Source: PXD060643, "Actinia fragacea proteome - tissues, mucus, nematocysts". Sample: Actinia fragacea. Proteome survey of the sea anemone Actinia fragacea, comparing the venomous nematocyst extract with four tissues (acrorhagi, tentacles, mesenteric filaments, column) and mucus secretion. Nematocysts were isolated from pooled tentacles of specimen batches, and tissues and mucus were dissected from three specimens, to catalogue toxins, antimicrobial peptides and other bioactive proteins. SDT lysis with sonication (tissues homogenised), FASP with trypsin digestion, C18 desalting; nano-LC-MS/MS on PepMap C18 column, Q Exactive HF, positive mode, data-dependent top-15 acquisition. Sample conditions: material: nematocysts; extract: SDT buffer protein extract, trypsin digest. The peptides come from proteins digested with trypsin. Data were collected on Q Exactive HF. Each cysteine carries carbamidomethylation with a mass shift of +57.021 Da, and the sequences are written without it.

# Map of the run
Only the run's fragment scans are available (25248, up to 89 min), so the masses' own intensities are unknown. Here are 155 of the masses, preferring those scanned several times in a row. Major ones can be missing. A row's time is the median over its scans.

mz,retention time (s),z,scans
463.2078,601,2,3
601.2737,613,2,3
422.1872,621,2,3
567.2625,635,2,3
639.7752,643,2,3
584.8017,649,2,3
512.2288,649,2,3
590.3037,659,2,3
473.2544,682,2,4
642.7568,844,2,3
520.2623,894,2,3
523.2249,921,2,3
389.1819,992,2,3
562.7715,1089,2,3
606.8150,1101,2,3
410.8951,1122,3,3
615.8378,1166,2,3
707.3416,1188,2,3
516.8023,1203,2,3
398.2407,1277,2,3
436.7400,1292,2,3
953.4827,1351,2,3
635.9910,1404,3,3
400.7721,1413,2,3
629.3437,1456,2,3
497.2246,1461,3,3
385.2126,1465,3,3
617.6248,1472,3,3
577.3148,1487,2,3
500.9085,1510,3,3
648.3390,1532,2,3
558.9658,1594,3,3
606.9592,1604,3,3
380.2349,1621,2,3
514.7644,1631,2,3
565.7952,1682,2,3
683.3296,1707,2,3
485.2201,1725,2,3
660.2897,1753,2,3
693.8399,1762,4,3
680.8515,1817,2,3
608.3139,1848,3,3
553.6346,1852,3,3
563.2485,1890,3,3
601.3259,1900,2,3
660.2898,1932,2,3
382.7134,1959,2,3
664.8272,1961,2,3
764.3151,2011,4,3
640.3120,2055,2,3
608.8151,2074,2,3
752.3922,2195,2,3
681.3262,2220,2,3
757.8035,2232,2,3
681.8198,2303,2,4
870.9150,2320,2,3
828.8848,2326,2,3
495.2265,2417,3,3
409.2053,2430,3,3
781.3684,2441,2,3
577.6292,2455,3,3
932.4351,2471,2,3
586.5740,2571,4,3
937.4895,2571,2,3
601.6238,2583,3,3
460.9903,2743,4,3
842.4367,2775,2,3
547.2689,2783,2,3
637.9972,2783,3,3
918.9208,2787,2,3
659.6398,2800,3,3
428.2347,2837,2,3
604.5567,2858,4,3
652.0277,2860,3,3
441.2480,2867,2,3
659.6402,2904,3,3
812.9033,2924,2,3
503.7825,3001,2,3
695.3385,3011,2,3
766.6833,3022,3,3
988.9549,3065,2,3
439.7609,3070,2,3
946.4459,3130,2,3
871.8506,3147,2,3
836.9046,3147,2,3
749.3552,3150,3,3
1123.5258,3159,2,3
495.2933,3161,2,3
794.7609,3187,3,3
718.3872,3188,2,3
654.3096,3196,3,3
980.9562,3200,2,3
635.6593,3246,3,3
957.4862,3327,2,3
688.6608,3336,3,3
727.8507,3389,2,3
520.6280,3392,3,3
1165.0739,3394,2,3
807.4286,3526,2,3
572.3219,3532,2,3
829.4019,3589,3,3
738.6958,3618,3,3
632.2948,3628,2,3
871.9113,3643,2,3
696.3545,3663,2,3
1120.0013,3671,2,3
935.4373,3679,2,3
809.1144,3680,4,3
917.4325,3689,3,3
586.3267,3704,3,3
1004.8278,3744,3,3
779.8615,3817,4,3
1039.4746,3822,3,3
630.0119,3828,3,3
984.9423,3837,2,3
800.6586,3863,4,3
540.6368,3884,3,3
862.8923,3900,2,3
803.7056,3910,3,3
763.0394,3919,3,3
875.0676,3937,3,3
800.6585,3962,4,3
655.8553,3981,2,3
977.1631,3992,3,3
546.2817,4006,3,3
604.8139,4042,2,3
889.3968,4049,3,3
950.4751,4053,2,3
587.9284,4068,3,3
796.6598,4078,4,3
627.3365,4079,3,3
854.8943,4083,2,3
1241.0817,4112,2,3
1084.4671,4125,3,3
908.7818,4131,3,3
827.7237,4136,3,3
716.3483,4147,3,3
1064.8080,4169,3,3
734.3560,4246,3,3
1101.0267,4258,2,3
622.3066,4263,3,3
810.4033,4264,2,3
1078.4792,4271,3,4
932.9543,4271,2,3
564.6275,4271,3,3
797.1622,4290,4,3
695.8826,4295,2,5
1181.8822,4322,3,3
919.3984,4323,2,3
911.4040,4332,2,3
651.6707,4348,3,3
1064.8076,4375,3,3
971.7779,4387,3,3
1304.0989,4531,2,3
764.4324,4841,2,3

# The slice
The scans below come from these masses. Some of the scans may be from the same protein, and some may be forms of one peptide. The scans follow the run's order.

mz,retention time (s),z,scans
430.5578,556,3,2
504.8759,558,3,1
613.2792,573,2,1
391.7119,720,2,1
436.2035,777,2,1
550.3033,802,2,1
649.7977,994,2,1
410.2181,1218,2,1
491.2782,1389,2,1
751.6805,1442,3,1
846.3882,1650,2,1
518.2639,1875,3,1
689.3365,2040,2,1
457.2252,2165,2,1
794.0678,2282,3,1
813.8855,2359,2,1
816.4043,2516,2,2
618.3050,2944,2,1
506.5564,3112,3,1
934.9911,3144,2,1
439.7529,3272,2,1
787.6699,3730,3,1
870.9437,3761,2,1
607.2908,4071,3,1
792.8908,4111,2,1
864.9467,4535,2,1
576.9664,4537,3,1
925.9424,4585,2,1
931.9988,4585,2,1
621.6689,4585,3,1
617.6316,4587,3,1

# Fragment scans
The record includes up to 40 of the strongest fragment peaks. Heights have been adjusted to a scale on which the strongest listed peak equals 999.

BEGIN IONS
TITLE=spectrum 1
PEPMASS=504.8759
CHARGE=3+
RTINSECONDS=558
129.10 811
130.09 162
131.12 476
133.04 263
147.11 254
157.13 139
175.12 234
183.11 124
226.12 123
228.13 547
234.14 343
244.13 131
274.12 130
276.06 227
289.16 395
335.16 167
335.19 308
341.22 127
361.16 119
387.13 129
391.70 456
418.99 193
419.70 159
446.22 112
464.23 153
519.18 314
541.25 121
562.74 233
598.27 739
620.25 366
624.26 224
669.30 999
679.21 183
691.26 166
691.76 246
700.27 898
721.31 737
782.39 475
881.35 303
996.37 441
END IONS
Ions assigned: y1 (147.11), y2 (234.14), y3 (335.19), y4 (464.23), y5 (624.26), y6 (721.31), y6^2+ (361.16), y7 (881.35), y8 (996.37), y9^2+ (562.74), y10^2+ (620.25), y11^2+ (700.27), b2 (274.12), y1-H2O (129.10), y1-NH3 (130.09), y4-H2O (446.22), y11-H2O^2+ (691.26), y11-NH3^2+ (691.76), internal DK (244.13), internal CD (276.06), internal PCE (387.13), internal CDKD (519.18), imm(C(cam)) (133.04)
ID: LCDKDCPCETSK (confidence 0.99)
Source protein: Sarcoplasmic reticulum histidine-rich calcium-binding protein-like (LOC116286863, A0A6P8H0V3, Actinia tenebrosa)
Looks chimeric with: AGVLAGHDNR, 2+, precursor 505.26. Ions: y1 (175.12), b3 (228.13), y2 (289.16), b4 (341.22), y4 (541.25), y5 (598.27), y6 (669.30), y7 (782.39)

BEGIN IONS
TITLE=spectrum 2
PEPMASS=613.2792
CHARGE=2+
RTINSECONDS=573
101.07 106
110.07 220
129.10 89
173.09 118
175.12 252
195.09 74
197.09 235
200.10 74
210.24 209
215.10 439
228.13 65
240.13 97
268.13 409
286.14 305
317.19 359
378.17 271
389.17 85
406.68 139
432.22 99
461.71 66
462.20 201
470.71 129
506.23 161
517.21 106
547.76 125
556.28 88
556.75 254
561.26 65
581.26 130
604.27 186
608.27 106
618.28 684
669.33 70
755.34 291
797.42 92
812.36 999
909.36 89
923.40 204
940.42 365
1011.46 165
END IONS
Ions assigned: y1 (175.12), y3 (317.19), y4 (432.22), y5 (561.26), y6 (618.28), y7 (755.34), y7^2+ (378.17), y8 (812.36), y8^2+ (406.68), y9 (940.42), y9^2+ (470.71), y10 (1011.46), y10^2+ (506.23), y11^2+ (556.75), b2 (215.10), b3 (286.14), b6 (608.27), b9 (909.36), y9-NH3 (923.40), y9-H2O^2+ (461.71), y9-NH3^2+ (462.20), y11-H2O^2+ (547.76), b2-H2O (197.09), b3-H2O (268.13), precursor-H2O^2+ (604.27), internal TA (173.09), internal GH (195.09), internal AQ (200.10), imm(Q) (101.07), imm(H) (110.07)
ID: [+42.0106]-ATAQGHGEDAAR (confidence 0.99)
Source protein: Ras modification protein ERF4 (LOC116298657, A0A6P8I6T2, Actinia tenebrosa)

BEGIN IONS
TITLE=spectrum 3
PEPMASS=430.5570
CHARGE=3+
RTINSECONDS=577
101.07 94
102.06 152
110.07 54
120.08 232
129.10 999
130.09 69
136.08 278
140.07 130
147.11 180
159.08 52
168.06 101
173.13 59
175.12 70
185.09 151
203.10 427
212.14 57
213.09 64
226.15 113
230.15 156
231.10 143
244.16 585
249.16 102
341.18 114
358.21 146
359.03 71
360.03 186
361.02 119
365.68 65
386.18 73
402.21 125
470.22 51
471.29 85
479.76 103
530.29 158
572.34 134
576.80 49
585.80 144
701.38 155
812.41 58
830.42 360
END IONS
Ions assigned: y1 (147.11), y2 (244.16), y3 (358.21), y4 (471.29), y5 (572.34), y6 (701.38), y7 (830.42), y8^2+ (479.76), y9^2+ (530.29), b2 (231.10), y1-H2O (129.10), y1-NH3 (130.09), y2-H2O (226.15), y3-NH3 (341.18), y7-H2O (812.41), y10-H2O^2+ (585.80), b2-H2O (213.09), a2 (203.10), internal TK-H2O (212.14), internal TK (230.15), imm(E) (102.06)
ID: TETKEETLNPK (confidence 0.99)
Source protein: Extended synaptotagmin-2-A-like isoform X1 (LOC116301742, A0A6P8IIN0, Actinia tenebrosa)

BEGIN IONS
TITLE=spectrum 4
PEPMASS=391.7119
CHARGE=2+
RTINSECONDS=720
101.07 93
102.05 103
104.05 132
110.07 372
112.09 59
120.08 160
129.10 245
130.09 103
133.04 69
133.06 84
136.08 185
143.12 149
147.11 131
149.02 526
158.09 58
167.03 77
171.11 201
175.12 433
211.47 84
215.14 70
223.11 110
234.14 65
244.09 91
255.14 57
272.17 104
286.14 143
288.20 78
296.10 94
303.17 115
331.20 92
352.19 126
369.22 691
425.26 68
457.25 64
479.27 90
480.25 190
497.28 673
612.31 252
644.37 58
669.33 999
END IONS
Ions assigned: y1 (175.12), y2 (272.17), y3 (369.22), y4 (497.28), y5 (612.31), y6 (669.33), b2 (171.11), b3 (286.14), y1-NH3 (158.09), y2-NH3 (255.14), y3-NH3 (352.19), y4-H2O (479.27), y4-NH3 (480.25), a2 (143.12), internal DQ (244.09), imm(Q) (101.07), imm(R-NH3) (112.09)
ID: LGDQPPR (confidence 0.99)
Source protein: Extended synaptotagmin-2-A-like isoform X1 (LOC116301742, A0A6P8IIN0, Actinia tenebrosa)

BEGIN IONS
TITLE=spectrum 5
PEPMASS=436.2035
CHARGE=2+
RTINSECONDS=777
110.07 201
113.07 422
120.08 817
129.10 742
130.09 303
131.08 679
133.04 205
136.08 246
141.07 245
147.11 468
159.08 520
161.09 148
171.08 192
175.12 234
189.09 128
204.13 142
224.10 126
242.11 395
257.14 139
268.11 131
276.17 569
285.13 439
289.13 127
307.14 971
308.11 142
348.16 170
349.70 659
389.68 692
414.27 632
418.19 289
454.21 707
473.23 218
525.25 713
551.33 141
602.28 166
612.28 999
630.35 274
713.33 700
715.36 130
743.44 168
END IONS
Ions assigned: y1 (147.11), y2 (307.14), y3 (454.21), y4 (525.25), y5 (612.28), y6 (713.33), b2 (159.08), b5 (418.19), y1-H2O (129.10), y1-NH3 (130.09), y2-H2O (289.13), y6-H2O^2+ (348.16), b2-H2O (141.07), b3-H2O (242.11), a2 (131.08), internal TS-CO (161.09), internal TS-H2O (171.08), internal TS (189.09), internal FC (308.11), imm(F) (120.08), imm(C(cam)) (133.04)
ID: GTTSAFCK (confidence 0.99)
Source protein: Extended synaptotagmin-2-A-like isoform X1 (LOC116301742, A0A6P8IIN0, Actinia tenebrosa)

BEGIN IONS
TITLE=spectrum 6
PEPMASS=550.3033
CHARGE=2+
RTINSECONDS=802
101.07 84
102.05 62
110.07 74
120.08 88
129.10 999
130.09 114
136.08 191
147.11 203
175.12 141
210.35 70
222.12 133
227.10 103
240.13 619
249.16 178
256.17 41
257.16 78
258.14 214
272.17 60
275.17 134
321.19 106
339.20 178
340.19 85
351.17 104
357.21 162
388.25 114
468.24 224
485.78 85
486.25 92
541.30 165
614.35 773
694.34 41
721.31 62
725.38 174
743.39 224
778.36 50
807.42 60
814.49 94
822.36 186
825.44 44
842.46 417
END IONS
Ions assigned: y1 (147.11), y2 (275.17), y3 (388.25), y5 (614.35), y6 (743.39), y7 (842.46), y8^2+ (485.78), b2 (258.14), b3 (357.21), b4 (486.25), b7 (825.44), y1-H2O (129.10), y1-NH3 (130.09), y2-H2O (257.16), y6-H2O (725.38), b2-H2O (240.13), b3-H2O (339.20), b3-NH3 (340.19), b4-H2O (468.24), b6-H2O (694.34), b7-H2O (807.42), a1 (102.05), precursor-H2O^2+ (541.30), internal EP (227.10), imm(Q) (101.07)
ID: EKVEPEIQK (confidence 0.99)
Source protein: Extended synaptotagmin-2-A-like isoform X1 (LOC116301742, A0A6P8IIN0, Actinia tenebrosa)

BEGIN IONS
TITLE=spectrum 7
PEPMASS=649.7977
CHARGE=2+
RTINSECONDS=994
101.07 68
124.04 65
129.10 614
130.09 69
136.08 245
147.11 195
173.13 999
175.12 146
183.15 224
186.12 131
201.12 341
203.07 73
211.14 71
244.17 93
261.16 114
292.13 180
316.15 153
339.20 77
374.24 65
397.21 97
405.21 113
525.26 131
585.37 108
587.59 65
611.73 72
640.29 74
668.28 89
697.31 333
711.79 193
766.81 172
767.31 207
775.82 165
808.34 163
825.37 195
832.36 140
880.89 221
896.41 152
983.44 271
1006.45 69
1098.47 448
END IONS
Ions assigned: y1 (147.11), y3 (397.21), y4 (525.26), y5 (640.29), y6 (697.31), y7 (825.37), y8 (896.41), y9 (983.44), y10 (1098.47), b2 (201.12), b3 (316.15), y1-H2O (129.10), y1-NH3 (130.09), y7-NH3 (808.34), a2 (173.13), internal DS (203.07), imm(Q) (101.07), imm(Y) (136.08)
ID: SLDSAQGDQSYK (confidence 0.99)
Source protein: Trafficking protein particle complex subunit (LOC116292419, A0A6P8HGR2, Actinia tenebrosa)

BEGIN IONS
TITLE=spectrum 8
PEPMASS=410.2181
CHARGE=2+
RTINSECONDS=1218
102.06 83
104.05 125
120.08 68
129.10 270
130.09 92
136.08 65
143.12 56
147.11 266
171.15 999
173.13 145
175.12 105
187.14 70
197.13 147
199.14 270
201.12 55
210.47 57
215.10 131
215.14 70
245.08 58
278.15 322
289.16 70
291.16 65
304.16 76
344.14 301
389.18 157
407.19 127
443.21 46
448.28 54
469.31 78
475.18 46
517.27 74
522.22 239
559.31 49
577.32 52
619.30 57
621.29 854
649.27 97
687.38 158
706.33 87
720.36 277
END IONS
Ions assigned: y1 (147.11), y2 (278.15), y3 (407.19), y4 (522.22), y5 (621.29), y6 (720.36), b2 (199.14), y1-H2O (129.10), y1-NH3 (130.09), y3-H2O (389.18), a2 (171.15), internal VD (215.10), internal DE (245.08), internal VDE (344.14), internal VVDE (443.21), internal VDEM (475.18), imm(E) (102.06), imm(M) (104.05)
ID: VVVDEMK (confidence 0.99)
Source protein: Extended synaptotagmin-2-A-like isoform X1 (LOC116301742, A0A6P8IIN0, Actinia tenebrosa)

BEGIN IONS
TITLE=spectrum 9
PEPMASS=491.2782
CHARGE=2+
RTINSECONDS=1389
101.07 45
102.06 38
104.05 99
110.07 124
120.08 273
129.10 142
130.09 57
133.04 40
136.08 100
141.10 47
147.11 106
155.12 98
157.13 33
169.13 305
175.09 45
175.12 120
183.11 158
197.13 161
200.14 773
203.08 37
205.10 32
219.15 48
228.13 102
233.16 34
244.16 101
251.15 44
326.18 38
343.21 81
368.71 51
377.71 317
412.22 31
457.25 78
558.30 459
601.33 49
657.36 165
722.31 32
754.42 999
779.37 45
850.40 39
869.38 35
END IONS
Ions assigned: y1 (175.12), y3 (343.21), y4 (457.25), y5 (558.30), y6 (657.36), y7 (754.42), y7^2+ (377.71), b2 (228.13), y3-NH3 (326.18), y7-H2O^2+ (368.71), a2 (200.14), internal PV-CO (169.13), internal PV (197.13), internal PVTN (412.22)
ID: NLPVTNPAR (confidence 0.99)
Source protein: Extended synaptotagmin-2-A-like isoform X1 (LOC116301742, A0A6P8IIN0, Actinia tenebrosa)

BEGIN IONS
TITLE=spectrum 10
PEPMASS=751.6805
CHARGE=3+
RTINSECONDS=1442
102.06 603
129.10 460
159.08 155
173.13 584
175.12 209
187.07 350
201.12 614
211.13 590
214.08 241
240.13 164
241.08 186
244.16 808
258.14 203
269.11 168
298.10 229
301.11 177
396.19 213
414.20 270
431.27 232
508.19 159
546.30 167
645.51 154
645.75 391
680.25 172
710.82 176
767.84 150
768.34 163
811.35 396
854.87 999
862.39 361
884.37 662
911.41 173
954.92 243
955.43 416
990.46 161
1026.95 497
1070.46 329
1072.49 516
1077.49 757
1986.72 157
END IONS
Ions assigned: y1 (175.12), y3 (431.27), y4 (546.30), y7 (862.39), y8 (990.46), y9 (1077.49), y13^2+ (767.84), y14^2+ (811.35), y15^2+ (854.87), y16^2+ (911.41), y17^2+ (954.92), y19^2+ (1026.95), y20^2+ (1070.46), b2 (201.12), b3 (258.14), b3-H2O (240.13), b5-H2O (414.20), a2 (173.13), y13^2+ isotope (768.34), y17^2+ isotope (955.43)
ID: LSGSSLSSDDNLSQNSDDKQR (confidence 0.99)
Source protein: Fermitin family homolog 2-like (LOC116308957, A0A6P8JGB6, Actinia tenebrosa)

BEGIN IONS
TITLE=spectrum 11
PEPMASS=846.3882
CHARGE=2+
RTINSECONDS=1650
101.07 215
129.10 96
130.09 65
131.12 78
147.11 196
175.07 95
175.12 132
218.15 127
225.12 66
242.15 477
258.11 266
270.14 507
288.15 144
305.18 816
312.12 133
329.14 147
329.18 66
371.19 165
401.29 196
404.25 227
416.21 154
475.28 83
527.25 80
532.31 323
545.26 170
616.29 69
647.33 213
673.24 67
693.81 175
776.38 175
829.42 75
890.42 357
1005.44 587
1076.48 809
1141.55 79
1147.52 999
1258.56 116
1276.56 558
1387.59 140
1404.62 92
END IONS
Ions assigned: y1 (147.11), y2 (218.15), y3 (305.18), y4 (404.25), y5 (475.28), y6 (532.31), y7 (647.33), y8 (776.38), y9 (890.42), y10 (1005.44), y11 (1076.48), y12 (1147.52), y13 (1276.56), y14 (1404.62), b2 (175.07), b3 (288.15), b4 (416.21), b5 (545.26), b6 (616.29), b14 (1387.59), y1-H2O (129.10), y1-NH3 (130.09), y13-H2O (1258.56), y14-H2O^2+ (693.81), b3-H2O (270.14), b5-H2O (527.25), internal LQ (242.15), internal QE (258.11), internal QEA (329.14), internal SLQ (329.18), internal LQE (371.19), imm(Q) (101.07)
ID: SSLQEAADNEDGAVSAK (confidence 0.99)
Source protein: Extended synaptotagmin-2-A-like isoform X1 (LOC116301742, A0A6P8IIN0, Actinia tenebrosa)

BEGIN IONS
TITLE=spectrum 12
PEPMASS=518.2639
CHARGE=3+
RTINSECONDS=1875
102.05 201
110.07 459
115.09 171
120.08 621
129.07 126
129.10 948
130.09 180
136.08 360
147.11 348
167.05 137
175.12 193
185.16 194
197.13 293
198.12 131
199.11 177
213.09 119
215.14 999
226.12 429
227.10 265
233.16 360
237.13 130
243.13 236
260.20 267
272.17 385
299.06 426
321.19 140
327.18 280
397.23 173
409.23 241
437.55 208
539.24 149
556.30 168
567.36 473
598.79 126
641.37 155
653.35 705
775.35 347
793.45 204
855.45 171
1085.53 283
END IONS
Ions assigned: y1 (175.12), y2 (272.17), y3 (409.23), y4 (556.30), y5 (653.35), y5^2+ (327.18), y7 (855.45), y9 (1085.53), y11^3+ (437.55), b2 (243.13), y10-NH3^2+ (598.79), a1 (102.05), a2 (215.14), internal PQ-CO (198.12), internal TP (199.11), internal PQ (226.12), imm(H) (110.07), imm(F) (120.08)
ID: EIPQTETTPFHPR (confidence 0.99)
Source protein: GDP-mannose 4,6 dehydratase (LOC116294561, A0A6P8HZL0, Actinia tenebrosa)

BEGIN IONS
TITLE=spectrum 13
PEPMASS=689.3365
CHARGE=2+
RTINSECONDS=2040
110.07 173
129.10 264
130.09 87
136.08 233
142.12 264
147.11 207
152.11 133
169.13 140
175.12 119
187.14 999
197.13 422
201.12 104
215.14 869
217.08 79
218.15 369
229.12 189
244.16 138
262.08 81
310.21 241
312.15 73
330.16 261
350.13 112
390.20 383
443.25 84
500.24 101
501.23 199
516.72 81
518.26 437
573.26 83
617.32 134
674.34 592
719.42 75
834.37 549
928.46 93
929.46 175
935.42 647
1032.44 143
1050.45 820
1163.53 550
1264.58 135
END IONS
Ions assigned: y1 (147.11), y2 (218.15), y4 (390.20), y5 (518.26), y6 (617.32), y7 (674.34), y8 (834.37), y9 (935.42), y10 (1050.45), y11 (1163.53), y12 (1264.58), b2 (215.14), b4 (443.25), y1-H2O (129.10), y1-NH3 (130.09), y2-NH3 (201.12), y5-H2O (500.24), y5-NH3 (501.23), y10-H2O (1032.44), y10-H2O^2+ (516.72), y11-H2O^2+ (573.26), b2-H2O (197.13), b3-H2O (310.21), a2 (187.14), internal DT (217.08), internal LD (229.12), internal TC (262.08), internal TLD-H2O (312.15), internal TLD (330.16)
ID: LTLDTCGVQGDAK (confidence 0.99)
Source protein: Fermitin family homolog 2-like (LOC116308957, A0A6P8JGB6, Actinia tenebrosa)

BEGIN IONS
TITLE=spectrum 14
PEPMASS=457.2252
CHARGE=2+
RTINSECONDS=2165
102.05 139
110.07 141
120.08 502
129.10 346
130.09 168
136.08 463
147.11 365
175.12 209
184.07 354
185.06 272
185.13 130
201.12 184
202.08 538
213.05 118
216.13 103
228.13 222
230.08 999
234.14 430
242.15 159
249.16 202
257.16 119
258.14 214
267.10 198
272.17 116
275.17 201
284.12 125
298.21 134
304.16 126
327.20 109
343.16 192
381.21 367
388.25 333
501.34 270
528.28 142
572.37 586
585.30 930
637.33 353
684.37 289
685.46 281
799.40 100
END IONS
Ions assigned: y1 (147.11), y2 (234.14), y3 (381.21), y4 (528.28), y5 (585.30), y6 (684.37), y7 (799.40), b2 (230.08), y1-H2O (129.10), y1-NH3 (130.09), y2-H2O (216.13), b2-NH3 (213.05), a2 (202.08), internal VGF (304.16), imm(F) (120.08)
ID: NDVGFFSK (confidence 0.99)
Source protein: Extended synaptotagmin-2-A-like isoform X1 (LOC116301742, A0A6P8IIN0, Actinia tenebrosa)
Looks chimeric with: NDLAILQK, 2+, precursor 457.77. Ions: y2 (275.17), b3 (343.16), y3 (388.25), y4 (501.34), y5 (572.37), y6 (685.46)

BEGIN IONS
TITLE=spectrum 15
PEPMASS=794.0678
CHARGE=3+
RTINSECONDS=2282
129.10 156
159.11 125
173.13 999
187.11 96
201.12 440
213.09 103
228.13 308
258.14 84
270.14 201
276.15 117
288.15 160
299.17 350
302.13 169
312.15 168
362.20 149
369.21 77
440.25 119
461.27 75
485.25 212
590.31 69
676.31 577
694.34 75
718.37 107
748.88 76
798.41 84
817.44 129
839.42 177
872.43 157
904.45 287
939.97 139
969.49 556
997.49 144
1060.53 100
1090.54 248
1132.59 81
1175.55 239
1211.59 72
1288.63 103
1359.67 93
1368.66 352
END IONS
Ions assigned: y2 (276.15), y6 (676.31), y8 (872.43), y9 (969.49), y9^2+ (485.25), y13 (1368.66), y14^2+ (748.88), y15^2+ (798.41), y17^2+ (904.45), y18^2+ (939.97), y19^2+ (997.49), y21^2+ (1090.54), b2 (201.12), b3 (288.15), y1-H2O (129.10), y2-H2O (258.14), b3-H2O (270.14), b4-H2O (369.21), a2 (173.13), internal VS-CO (159.11), internal VS (187.11), internal PD (213.09), internal SVD (302.13), internal PDV (312.15), internal PDVK (440.25)
ID: TVSVDAPDVKPSSQPPVPSTDEK (confidence 0.99)
Source protein: Extended synaptotagmin-2-A-like isoform X1 (LOC116301742, A0A6P8IIN0, Actinia tenebrosa)
Looks chimeric with: INALDNEVQEVNTK, 2+, precursor 793.90. Ions: b2 (228.13), b3 (299.17), y3 (362.20), y4 (461.27), y5 (590.31), y6 (718.37), y7 (817.44), y9 (1060.53), y10 (1175.55), y11 (1288.63), y12 (1359.67)

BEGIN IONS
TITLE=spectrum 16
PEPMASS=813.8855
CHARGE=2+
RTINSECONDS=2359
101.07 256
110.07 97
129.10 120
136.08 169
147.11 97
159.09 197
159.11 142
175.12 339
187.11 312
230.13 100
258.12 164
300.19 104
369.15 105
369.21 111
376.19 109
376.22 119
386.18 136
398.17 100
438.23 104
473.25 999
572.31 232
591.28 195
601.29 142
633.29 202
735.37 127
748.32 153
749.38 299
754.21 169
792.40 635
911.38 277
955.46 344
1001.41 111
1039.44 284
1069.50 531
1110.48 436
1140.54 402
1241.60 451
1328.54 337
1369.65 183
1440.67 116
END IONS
Ions assigned: y1 (175.12), y3 (376.19), y4 (473.25), y5 (572.31), y6 (735.37), y7 (792.40), y8 (955.46), y9 (1069.50), y10 (1140.54), y11 (1241.60), y12 (1369.65), y13 (1440.67), b2 (258.12), b3 (386.18), b3-NH3 (369.15), a2 (230.13), imm(Q) (101.07), imm(Y) (136.08), imm(W) (159.09)
ID: WAQTANYGYVPNSR (confidence 0.99)
Source protein: Sialate O-acetylesterase-like (LOC116287818, A0A6P8H1W5, Actinia tenebrosa)

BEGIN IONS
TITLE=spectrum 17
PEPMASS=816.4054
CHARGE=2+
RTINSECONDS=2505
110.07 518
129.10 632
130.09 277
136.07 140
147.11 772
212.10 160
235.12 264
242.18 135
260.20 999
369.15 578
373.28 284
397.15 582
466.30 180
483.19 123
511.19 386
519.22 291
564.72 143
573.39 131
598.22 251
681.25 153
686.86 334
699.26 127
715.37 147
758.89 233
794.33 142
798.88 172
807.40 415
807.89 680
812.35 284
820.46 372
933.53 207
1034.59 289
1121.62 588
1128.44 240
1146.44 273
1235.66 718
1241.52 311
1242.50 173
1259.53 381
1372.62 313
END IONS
Ions assigned: y1 (147.11), y2 (260.20), y3 (373.28), y5 (573.39), y7 (820.46), y8 (933.53), y9 (1034.59), y10 (1121.62), y11 (1235.66), y12^2+ (686.86), y13^2+ (715.37), y14^2+ (758.89), b4 (397.15), b5 (511.19), b6 (598.22), b7 (699.26), b8 (812.35), b11 (1146.44), b12 (1259.53), b13 (1372.62), y1-H2O (129.10), y1-NH3 (130.09), y2-H2O (242.18), b7-H2O (681.25), b8-H2O (794.33), b11-H2O (1128.44), b11-H2O^2+ (564.72), b12-H2O (1241.52), b12-NH3 (1242.50), a4 (369.15), a5 (483.19), precursor-H2O^2+ (807.40), precursor-NH3^2+ (807.89), imm(H) (110.07)
ID: DSGHNSTLSCSLILK (confidence 0.99)
Source protein: Extended synaptotagmin-2-A-like isoform X1 (LOC116301742, A0A6P8IIN0, Actinia tenebrosa)

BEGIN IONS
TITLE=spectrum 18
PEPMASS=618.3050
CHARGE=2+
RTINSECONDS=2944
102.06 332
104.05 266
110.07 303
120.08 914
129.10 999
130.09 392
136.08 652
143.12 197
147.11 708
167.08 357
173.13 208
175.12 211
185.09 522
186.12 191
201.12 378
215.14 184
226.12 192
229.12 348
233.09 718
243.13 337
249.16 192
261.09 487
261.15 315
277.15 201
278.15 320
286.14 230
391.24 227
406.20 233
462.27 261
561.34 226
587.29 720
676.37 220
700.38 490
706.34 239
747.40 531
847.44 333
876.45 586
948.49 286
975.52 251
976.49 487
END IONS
Ions assigned: y1 (147.11), y2 (278.15), y3 (391.24), y4 (462.27), y5 (561.34), y6 (676.37), y7 (747.40), y8 (876.45), y9 (975.52), b2 (261.09), y1-H2O (129.10), y1-NH3 (130.09), a1 (102.06), a2 (233.09), internal ADV (286.14), imm(M) (104.05)
ID: EMVEADVALMK (confidence 0.99)
Source protein: GDP-mannose 4,6 dehydratase (LOC116294561, A0A6P8HZL0, Actinia tenebrosa)
Looks chimeric with: RAPFDLFENK, 2+, precursor 618.82. Ions: y2 (261.15), b5 (587.29), b6 (700.38), b7 (847.44), b8 (976.49)

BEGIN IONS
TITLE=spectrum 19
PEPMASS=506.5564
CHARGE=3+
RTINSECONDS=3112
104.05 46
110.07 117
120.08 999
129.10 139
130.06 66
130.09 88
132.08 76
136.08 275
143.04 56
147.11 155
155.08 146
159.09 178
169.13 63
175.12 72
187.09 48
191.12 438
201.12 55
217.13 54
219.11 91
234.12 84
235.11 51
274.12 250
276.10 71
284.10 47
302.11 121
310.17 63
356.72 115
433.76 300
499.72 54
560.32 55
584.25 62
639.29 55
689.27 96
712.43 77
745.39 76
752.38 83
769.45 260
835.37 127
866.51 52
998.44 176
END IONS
Ions assigned: nothing assigned
ID: no peptide assigned

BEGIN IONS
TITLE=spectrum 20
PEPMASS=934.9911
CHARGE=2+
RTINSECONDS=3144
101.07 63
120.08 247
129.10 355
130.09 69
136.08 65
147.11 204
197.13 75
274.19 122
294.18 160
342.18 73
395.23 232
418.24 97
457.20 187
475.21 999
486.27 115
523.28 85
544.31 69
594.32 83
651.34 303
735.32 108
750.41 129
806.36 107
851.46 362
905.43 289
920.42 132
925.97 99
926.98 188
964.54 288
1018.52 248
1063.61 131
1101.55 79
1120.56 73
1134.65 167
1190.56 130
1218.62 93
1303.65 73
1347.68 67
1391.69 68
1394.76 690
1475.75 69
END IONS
Ions assigned: y1 (147.11), y2 (294.18), y3 (395.23), y4 (523.28), y5 (594.32), y6 (651.34), y7 (750.41), y8 (851.46), y9 (964.54), y10 (1063.61), y11 (1134.65), y13 (1394.76), b5 (475.21), b7 (735.32), b8 (806.36), b9 (905.43), b10 (1018.52), b12 (1218.62), y1-H2O (129.10), y1-NH3 (130.09), b4-H2O (342.18), b5-H2O (457.20), b11-H2O (1101.55), precursor-H2O^2+ (925.97), internal PYAVI (544.31), imm(Q) (101.07), imm(F) (120.08), imm(Y) (136.08)
ID: KGSSDPYAVITVGAQTFK (confidence 0.99)
Source protein: Extended synaptotagmin-2-A-like isoform X1 (LOC116301742, A0A6P8IIN0, Actinia tenebrosa)

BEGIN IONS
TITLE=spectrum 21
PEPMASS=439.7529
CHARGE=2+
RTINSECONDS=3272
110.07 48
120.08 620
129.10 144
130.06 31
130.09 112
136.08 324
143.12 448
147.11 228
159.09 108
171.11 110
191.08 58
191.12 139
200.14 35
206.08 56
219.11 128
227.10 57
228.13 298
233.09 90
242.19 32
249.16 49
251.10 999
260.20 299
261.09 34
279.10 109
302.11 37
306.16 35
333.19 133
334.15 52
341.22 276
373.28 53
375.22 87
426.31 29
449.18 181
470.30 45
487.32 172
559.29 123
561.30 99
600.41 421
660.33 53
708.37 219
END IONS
Ions assigned: y1 (147.11), y2 (260.20), y3 (373.28), y4 (487.32), y5 (600.41), b2 (279.10), y1-H2O (129.10), y1-NH3 (130.09), y2-H2O (242.19), y4-NH3 (470.30), b2-H2O (261.09), a2 (251.10), internal LN-CO (200.14), internal LN (228.13), internal LNL (341.22), imm(Y) (136.08)
ID: DYLNLIK (confidence 0.99)
Source protein: Fermitin family homolog 2-like (LOC116308957, A0A6P8JGB6, Actinia tenebrosa)

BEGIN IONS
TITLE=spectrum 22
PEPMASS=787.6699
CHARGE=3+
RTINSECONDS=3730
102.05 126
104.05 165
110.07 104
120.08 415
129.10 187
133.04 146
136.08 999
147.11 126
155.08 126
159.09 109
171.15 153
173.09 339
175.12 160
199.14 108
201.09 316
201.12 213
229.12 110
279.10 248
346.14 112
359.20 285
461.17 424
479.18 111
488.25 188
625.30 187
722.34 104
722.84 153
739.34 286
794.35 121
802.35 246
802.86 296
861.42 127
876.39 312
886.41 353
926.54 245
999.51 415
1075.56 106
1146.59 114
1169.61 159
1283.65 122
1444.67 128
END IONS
Ions assigned: y1 (175.12), y3 (359.20), y4 (488.25), y5 (625.30), y6 (739.34), y7 (886.41), y8 (999.51), y10 (1169.61), y11 (1283.65), y12^2+ (722.34), y13^2+ (802.35), b2 (201.09), b4 (479.18), b3-H2O (346.14), b4-H2O (461.17), a1 (102.05), a2 (173.09), internal YD (279.10), imm(M) (104.05), imm(H) (110.07), imm(F) (120.08), imm(C(cam)) (133.04), imm(Y) (136.08), y12^2+ isotope (722.84), y13^2+ isotope (802.86)
ID: EAYDMFCCNGILFNHESPR via the M+1 peak (confidence 0.95)
Source protein: GDP-mannose 4,6 dehydratase (LOC116294561, A0A6P8HZL0, Actinia tenebrosa)

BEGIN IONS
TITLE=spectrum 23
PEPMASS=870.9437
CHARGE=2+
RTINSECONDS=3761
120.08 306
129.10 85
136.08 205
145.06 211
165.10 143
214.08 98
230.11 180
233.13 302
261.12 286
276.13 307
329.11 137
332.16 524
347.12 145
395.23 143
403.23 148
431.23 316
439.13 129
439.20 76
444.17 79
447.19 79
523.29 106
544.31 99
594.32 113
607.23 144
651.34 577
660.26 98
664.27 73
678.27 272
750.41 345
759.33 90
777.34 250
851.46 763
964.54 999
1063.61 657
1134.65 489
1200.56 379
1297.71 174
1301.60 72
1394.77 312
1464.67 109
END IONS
Against scan 20, the neutral mass is about 128.09 Da lighter. Recurring here: that scan's y5, y6, y7, y8, y9, y10, y11 and y13. Moved by the same mass: scan 20's b5 to 347.12 (b4 here), b7 to 607.23 (b6 here), b8 to 678.27 (b7 here), b9 to 777.34 (b8 here).
Ions assigned: y3 (395.23), y4 (523.29), y5 (594.32), y6 (651.34), y7 (750.41), y8 (851.46), y9 (964.54), y10 (1063.61), y11 (1134.65), y12 (1297.71), y13 (1394.77), b2 (145.06), b4 (347.12), b5 (444.17), b6 (607.23), b7 (678.27), b8 (777.34), y1-H2O (129.10), b3-H2O (214.08), b4-H2O (329.11), b7-H2O (660.26), b8-H2O (759.33), internal QT (230.11), internal PY-CO (233.13), internal PY (261.12), internal PYA (332.16), internal PYAV (431.23), internal DPYA (447.19), internal PYAVI (544.31), imm(F) (120.08), imm(Y) (136.08)
ID: GSSDPYAVITVGAQTFK (confidence 0.99)
Source protein: Extended synaptotagmin-2-A-like isoform X1 (LOC116301742, A0A6P8IIN0, Actinia tenebrosa)

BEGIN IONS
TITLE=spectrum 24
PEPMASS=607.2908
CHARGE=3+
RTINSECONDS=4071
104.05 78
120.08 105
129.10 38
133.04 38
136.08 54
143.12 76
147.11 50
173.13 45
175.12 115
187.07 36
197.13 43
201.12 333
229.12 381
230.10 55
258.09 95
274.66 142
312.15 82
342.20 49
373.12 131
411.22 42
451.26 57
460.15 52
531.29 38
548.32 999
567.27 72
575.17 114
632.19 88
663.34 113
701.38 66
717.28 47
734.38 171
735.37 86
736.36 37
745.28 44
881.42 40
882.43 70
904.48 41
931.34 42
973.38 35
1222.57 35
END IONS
Ions assigned: y1 (175.12), y3 (451.26), y4 (548.32), y4^2+ (274.66), y5 (663.34), y6 (734.38), y8 (904.48), b2 (229.12), b3 (342.20), b9 (973.38), y4-NH3 (531.29), a2 (201.12), internal AD (187.07), internal PC-CO (230.10), internal PC (258.09), internal PCD (373.12), internal PCDS (460.15), internal PCDSD (575.17), internal PCDSDG (632.19), imm(C(cam)) (133.04), imm(Y) (136.08)
ID: DLLPCDSDGLADPYIR (confidence 0.99)
Source protein: Extended synaptotagmin-2-A-like isoform X1 (LOC116301742, A0A6P8IIN0, Actinia tenebrosa)

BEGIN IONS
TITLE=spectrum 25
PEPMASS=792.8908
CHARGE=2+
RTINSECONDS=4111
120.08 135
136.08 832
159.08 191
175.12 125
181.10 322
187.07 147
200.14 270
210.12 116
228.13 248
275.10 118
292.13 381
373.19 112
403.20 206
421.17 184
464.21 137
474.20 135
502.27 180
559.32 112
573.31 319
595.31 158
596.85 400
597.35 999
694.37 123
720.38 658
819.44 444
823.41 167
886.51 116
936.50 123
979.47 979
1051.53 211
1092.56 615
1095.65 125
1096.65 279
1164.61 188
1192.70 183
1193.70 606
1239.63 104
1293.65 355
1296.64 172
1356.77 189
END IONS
Ions assigned: y5 (595.31), y6 (694.37), y7 (823.41), y8 (936.50), y9 (1051.53), y10 (1164.61), y11 (1293.65), b2 (292.13), b3 (421.17), y7-H2O^2+ (403.20), b2-NH3 (275.10), imm(F) (120.08), imm(Y) (136.08)
ID: YQELDIEVFDSVK (confidence 0.99)
Source protein: Extended synaptotagmin-2-A-like isoform X1 (LOC116301742, A0A6P8IIN0, Actinia tenebrosa)
Looks chimeric with: TGEGFLCVFAVNNR, 2+, precursor 792.39. Ions: b2 (159.08), y1 (175.12), y4 (502.27), y5 (573.31), y6 (720.38), y7 (819.44), y8 (979.47), y9 (1092.56), y10 (1239.63), y11 (1296.64)

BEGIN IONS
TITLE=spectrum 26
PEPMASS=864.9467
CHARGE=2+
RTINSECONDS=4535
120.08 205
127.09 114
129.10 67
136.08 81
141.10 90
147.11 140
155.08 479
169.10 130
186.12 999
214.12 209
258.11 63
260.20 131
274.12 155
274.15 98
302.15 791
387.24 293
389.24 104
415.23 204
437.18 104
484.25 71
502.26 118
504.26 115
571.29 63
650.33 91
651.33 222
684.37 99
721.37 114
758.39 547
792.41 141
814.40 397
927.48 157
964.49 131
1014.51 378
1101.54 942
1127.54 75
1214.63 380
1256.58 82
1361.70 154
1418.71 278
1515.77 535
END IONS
Ions assigned: y1 (147.11), y2 (260.20), y3 (389.24), y4 (504.26), y5 (651.33), y6 (814.40), y7 (927.48), y8 (1014.51), y9 (1101.54), y10 (1214.63), y11 (1361.70), y12 (1418.71), y13 (1515.77), y13^2+ (758.39), b2 (214.12), y1-H2O (129.10), a2 (186.12), internal PG-CO (127.09), internal PG (155.08), internal PGF (302.15), internal PGFL (415.23), internal PGFLS (502.26), imm(F) (120.08), imm(Y) (136.08)
ID: NVPGFLSSIYFDELK (confidence 0.99)
Source protein: Extended synaptotagmin-2-A-like isoform X1 (LOC116301742, A0A6P8IIN0, Actinia tenebrosa)
Looks chimeric with: LCYVALDFEQEMQTAAASSSLEK, 3+, precursor 864.40. Ions: b2 (274.12), b3 (437.18), y6 (650.33), y7 (721.37), y8 (792.41), y10 (964.49)

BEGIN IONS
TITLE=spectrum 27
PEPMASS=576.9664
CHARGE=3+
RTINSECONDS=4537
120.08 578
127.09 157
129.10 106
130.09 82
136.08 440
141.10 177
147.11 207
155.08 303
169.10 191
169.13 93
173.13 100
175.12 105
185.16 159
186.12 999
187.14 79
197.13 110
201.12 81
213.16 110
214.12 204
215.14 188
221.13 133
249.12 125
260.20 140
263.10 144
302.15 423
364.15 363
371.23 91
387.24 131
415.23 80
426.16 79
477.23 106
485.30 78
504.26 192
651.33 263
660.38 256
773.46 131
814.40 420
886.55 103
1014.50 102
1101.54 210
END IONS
The same neutral mass as scan 26, in a different charge state and at about the same time. Shared peaks include that scan's b2, y1, y2, y4, y5, y6, y8 and y9.
Ions assigned: y1 (147.11), y2 (260.20), y4 (504.26), y5 (651.33), y6 (814.40), y8 (1014.50), y9 (1101.54), b2 (214.12), y1-H2O (129.10), y1-NH3 (130.09), y3-H2O (371.23), a2 (186.12), internal PG-CO (127.09), internal PG (155.08), internal VP-CO (169.13), internal LS-CO (173.13), internal VP (197.13), internal LS (201.12), internal FD (263.10), internal PGF (302.15), internal PGFL (415.23), internal YFD (426.16), imm(F) (120.08), imm(Y) (136.08)
ID: NVPGFLSSIYFDELK (confidence 0.99)
Source protein: Extended synaptotagmin-2-A-like isoform X1 (LOC116301742, A0A6P8IIN0, Actinia tenebrosa)

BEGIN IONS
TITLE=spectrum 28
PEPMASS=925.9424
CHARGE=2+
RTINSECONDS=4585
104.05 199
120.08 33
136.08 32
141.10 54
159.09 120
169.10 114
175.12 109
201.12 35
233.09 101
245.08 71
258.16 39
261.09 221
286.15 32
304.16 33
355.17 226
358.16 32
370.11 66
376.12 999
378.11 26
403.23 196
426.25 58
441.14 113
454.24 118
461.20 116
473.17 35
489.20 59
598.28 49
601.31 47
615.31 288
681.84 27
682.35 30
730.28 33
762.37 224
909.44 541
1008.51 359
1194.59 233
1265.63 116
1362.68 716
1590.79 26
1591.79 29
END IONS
Ions assigned: y1 (175.12), y2 (304.16), y3 (403.23), y5 (615.31), y6 (762.37), y7 (909.44), y8 (1008.51), y9 (1194.59), y10 (1265.63), y11 (1362.68), y11^2+ (681.84), y13 (1590.79), b2 (261.09), b3 (376.12), b4 (489.20), y5-NH3 (598.28), a2 (233.09), a4 (461.20), internal PA-CO (141.10), internal PA (169.10), internal ED (245.08), internal WV-CO (258.16), internal WV (286.15), internal PAW (355.17), internal EDL (358.16), internal PAWV (454.24), internal PAWVF (601.31), imm(M) (104.05), imm(F) (120.08), imm(W) (159.09), y11^2+ isotope (682.35), y13 isotope (1591.79)
ID: MEDLPAWVFFPDVER (confidence 0.99)
Source protein: Extended synaptotagmin-2-A-like isoform X1 (LOC116301742, A0A6P8IIN0, Actinia tenebrosa)

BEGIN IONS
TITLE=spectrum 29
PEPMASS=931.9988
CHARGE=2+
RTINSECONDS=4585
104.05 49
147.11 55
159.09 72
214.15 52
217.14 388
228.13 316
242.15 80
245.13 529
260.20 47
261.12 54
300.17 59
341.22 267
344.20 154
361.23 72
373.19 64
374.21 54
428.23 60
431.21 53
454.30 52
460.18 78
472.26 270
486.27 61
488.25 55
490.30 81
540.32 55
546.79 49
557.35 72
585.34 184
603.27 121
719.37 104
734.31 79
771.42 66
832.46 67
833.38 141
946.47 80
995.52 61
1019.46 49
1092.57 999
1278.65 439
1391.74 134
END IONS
Ions assigned: y1 (147.11), y2 (260.20), y4 (490.30), y6 (719.37), y7 (832.46), y8 (995.52), y9 (1092.57), y9^2+ (546.79), y10 (1278.65), y11 (1391.74), b2 (245.13), b3 (344.20), b4 (472.26), b5 (585.34), b6 (771.42), a2 (217.14), a5 (557.35), internal QL-CO (214.15), internal VQ (228.13), internal QL (242.15), internal PY (261.12), internal LW (300.17), internal IVQ (341.22), internal PYI (374.21), internal QLW (428.23), internal IVQL (454.30), internal NDMV (460.18), internal PYIN (488.25), internal PYIND (603.27), internal PYINDM (734.31), imm(M) (104.05), imm(W) (159.09)
ID: MIVQLWPYINDMVIK (confidence 0.99)
Source protein: Extended synaptotagmin-2-A-like isoform X1 (LOC116301742, A0A6P8IIN0, Actinia tenebrosa)

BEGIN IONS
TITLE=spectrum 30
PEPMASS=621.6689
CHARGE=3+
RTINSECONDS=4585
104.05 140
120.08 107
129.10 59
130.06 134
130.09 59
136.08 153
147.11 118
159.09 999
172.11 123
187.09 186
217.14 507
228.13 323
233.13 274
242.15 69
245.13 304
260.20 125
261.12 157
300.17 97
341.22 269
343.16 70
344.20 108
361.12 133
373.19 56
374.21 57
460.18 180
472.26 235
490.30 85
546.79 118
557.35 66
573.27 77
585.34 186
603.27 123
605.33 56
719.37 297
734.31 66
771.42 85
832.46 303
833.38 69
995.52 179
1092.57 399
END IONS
Same neutral mass as scan 29, in a different charge state and at about the same time. Recurring here: scan 29's y1, y2, y4, y6, y7, y8, y9 and y9^2+.
Ions assigned: y1 (147.11), y2 (260.20), y4 (490.30), y5 (605.33), y6 (719.37), y7 (832.46), y8 (995.52), y9 (1092.57), y9^2+ (546.79), b2 (245.13), b3 (344.20), b4 (472.26), b5 (585.34), b6 (771.42), y1-H2O (129.10), y1-NH3 (130.09), a2 (217.14), a5 (557.35), internal VQ (228.13), internal PY-CO (233.13), internal QL (242.15), internal PY (261.12), internal LW (300.17), internal IVQ (341.22), internal IND (343.16), internal NDM (361.12), internal PYI (374.21), internal NDMV (460.18), internal PYIND (603.27), internal PYINDM (734.31), imm(M) (104.05), imm(Y) (136.08), imm(W) (159.09)
ID: MIVQLWPYINDMVIK (confidence 0.99)
Source protein: Extended synaptotagmin-2-A-like isoform X1 (LOC116301742, A0A6P8IIN0, Actinia tenebrosa)

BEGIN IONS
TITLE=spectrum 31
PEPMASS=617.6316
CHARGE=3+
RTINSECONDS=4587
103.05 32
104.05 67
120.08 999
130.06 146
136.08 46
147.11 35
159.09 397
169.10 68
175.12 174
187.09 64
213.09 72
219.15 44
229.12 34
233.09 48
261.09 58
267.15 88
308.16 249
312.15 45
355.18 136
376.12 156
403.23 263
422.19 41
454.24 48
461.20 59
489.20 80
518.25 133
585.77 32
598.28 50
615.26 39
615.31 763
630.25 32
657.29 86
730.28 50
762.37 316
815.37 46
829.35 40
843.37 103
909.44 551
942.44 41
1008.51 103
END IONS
Same neutral mass as scan 28, at another charge and at about the same time. Shared peaks include scan 28's b3, b4, y1, y3, y5, y6, y7 and y8.
Ions assigned: y1 (175.12), y3 (403.23), y4 (518.25), y5 (615.31), y5^2+ (308.16), y6 (762.37), y7 (909.44), y8 (1008.51), b2 (261.09), b3 (376.12), b4 (489.20), b6 (657.29), b7 (843.37), b8 (942.44), y5-NH3 (598.28), a2 (233.09), a4 (461.20), a7 (815.37), internal PA (169.10), internal PD (213.09), internal DL (229.12), internal PDV (312.15), internal PAW (355.18), internal PAWV (454.24), imm(M) (104.05), imm(F) (120.08), imm(W) (159.09)
ID: MEDLPAWVFFPDVER (confidence 0.99)
Source protein: Extended synaptotagmin-2-A-like isoform X1 (LOC116301742, A0A6P8IIN0, Actinia tenebrosa)

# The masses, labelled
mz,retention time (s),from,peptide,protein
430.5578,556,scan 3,TETKEETLNPK,Extended synaptotagmin-2-A-like isoform X1 (A0A6P8IIN0)
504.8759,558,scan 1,LCDKDCPCETSK,Sarcoplasmic reticulum histidine-rich calcium-binding protein-like (A0A6P8H0V3)
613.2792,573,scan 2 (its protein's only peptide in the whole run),[+42.0106]-ATAQGHGEDAAR,Ras modification protein ERF4 (A0A6P8I6T2) (rests on one peptide)
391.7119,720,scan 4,LGDQPPR,Extended synaptotagmin-2-A-like isoform X1 (A0A6P8IIN0)
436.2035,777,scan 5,GTTSAFCK,Extended synaptotagmin-2-A-like isoform X1 (A0A6P8IIN0)
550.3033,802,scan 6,EKVEPEIQK,Extended synaptotagmin-2-A-like isoform X1 (A0A6P8IIN0)
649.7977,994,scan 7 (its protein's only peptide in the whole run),SLDSAQGDQSYK,Trafficking protein particle complex subunit (A0A6P8HGR2) (rests on one peptide)
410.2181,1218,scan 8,VVVDEMK,Extended synaptotagmin-2-A-like isoform X1 (A0A6P8IIN0)
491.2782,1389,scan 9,NLPVTNPAR,Extended synaptotagmin-2-A-like isoform X1 (A0A6P8IIN0)
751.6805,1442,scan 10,LSGSSLSSDDNLSQNSDDKQR,Fermitin family homolog 2-like (A0A6P8JGB6)
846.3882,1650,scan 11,SSLQEAADNEDGAVSAK,Extended synaptotagmin-2-A-like isoform X1 (A0A6P8IIN0)
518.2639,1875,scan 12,EIPQTETTPFHPR,"GDP-mannose 4,6 dehydratase (A0A6P8HZL0)"
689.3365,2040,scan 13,LTLDTCGVQGDAK,Fermitin family homolog 2-like (A0A6P8JGB6)
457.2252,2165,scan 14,NDVGFFSK,Extended synaptotagmin-2-A-like isoform X1 (A0A6P8IIN0)
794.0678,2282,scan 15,TVSVDAPDVKPSSQPPVPSTDEK,Extended synaptotagmin-2-A-like isoform X1 (A0A6P8IIN0)
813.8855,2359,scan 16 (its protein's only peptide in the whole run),WAQTANYGYVPNSR,Sialate O-acetylesterase-like (A0A6P8H1W5) (rests on one peptide)
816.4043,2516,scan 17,DSGHNSTLSCSLILK,Extended synaptotagmin-2-A-like isoform X1 (A0A6P8IIN0)
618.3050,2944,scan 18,EMVEADVALMK,"GDP-mannose 4,6 dehydratase (A0A6P8HZL0)"
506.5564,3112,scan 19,no label,-
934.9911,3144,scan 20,KGSSDPYAVITVGAQTFK,Extended synaptotagmin-2-A-like isoform X1 (A0A6P8IIN0)
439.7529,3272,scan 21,DYLNLIK,Fermitin family homolog 2-like (A0A6P8JGB6)
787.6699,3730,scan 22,EAYDMFCCNGILFNHESPR via the M+1 peak,"GDP-mannose 4,6 dehydratase (A0A6P8HZL0)"
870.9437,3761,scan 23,GSSDPYAVITVGAQTFK,Extended synaptotagmin-2-A-like isoform X1 (A0A6P8IIN0)
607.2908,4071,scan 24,DLLPCDSDGLADPYIR,Extended synaptotagmin-2-A-like isoform X1 (A0A6P8IIN0)
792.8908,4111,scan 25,YQELDIEVFDSVK,Extended synaptotagmin-2-A-like isoform X1 (A0A6P8IIN0)
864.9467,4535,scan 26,NVPGFLSSIYFDELK,Extended synaptotagmin-2-A-like isoform X1 (A0A6P8IIN0)
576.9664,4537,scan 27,NVPGFLSSIYFDELK,Extended synaptotagmin-2-A-like isoform X1 (A0A6P8IIN0)
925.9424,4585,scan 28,MEDLPAWVFFPDVER,Extended synaptotagmin-2-A-like isoform X1 (A0A6P8IIN0)
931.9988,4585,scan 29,MIVQLWPYINDMVIK,Extended synaptotagmin-2-A-like isoform X1 (A0A6P8IIN0)
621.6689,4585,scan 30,MIVQLWPYINDMVIK,Extended synaptotagmin-2-A-like isoform X1 (A0A6P8IIN0)
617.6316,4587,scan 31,MEDLPAWVFFPDVER,Extended synaptotagmin-2-A-like isoform X1 (A0A6P8IIN0)

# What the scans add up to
- Scans 3, 4, 5, 6, 8, 9, 11, 14, 15, 17, 20, 23, 24, 25, 26, 27, 28, 29, 30 and 31: 17 peptides of Extended synaptotagmin-2-A-like isoform X1 (LOC116301742, A0A6P8IIN0, Actinia tenebrosa). These scans cover residues 7-29, 99-130, 137-151, 155-185, 341-369, 475-491, 525-537, 567-581, 657-663, 666-681 and 731-738 of its 772 residues.
- Scans 10, 13 and 21: 3 peptides of Fermitin family homolog 2-like (LOC116308957, A0A6P8JGB6, Actinia tenebrosa). These scans cover residues 70-82, 156-176 and 385-391 of its 684 residues.
- Scans 12, 18 and 22: 3 peptides of GDP-mannose 4,6 dehydratase (LOC116294561, A0A6P8HZL0, Actinia tenebrosa). These scans cover residues 150-162, 181-199 and 343-353 of its 358 residues.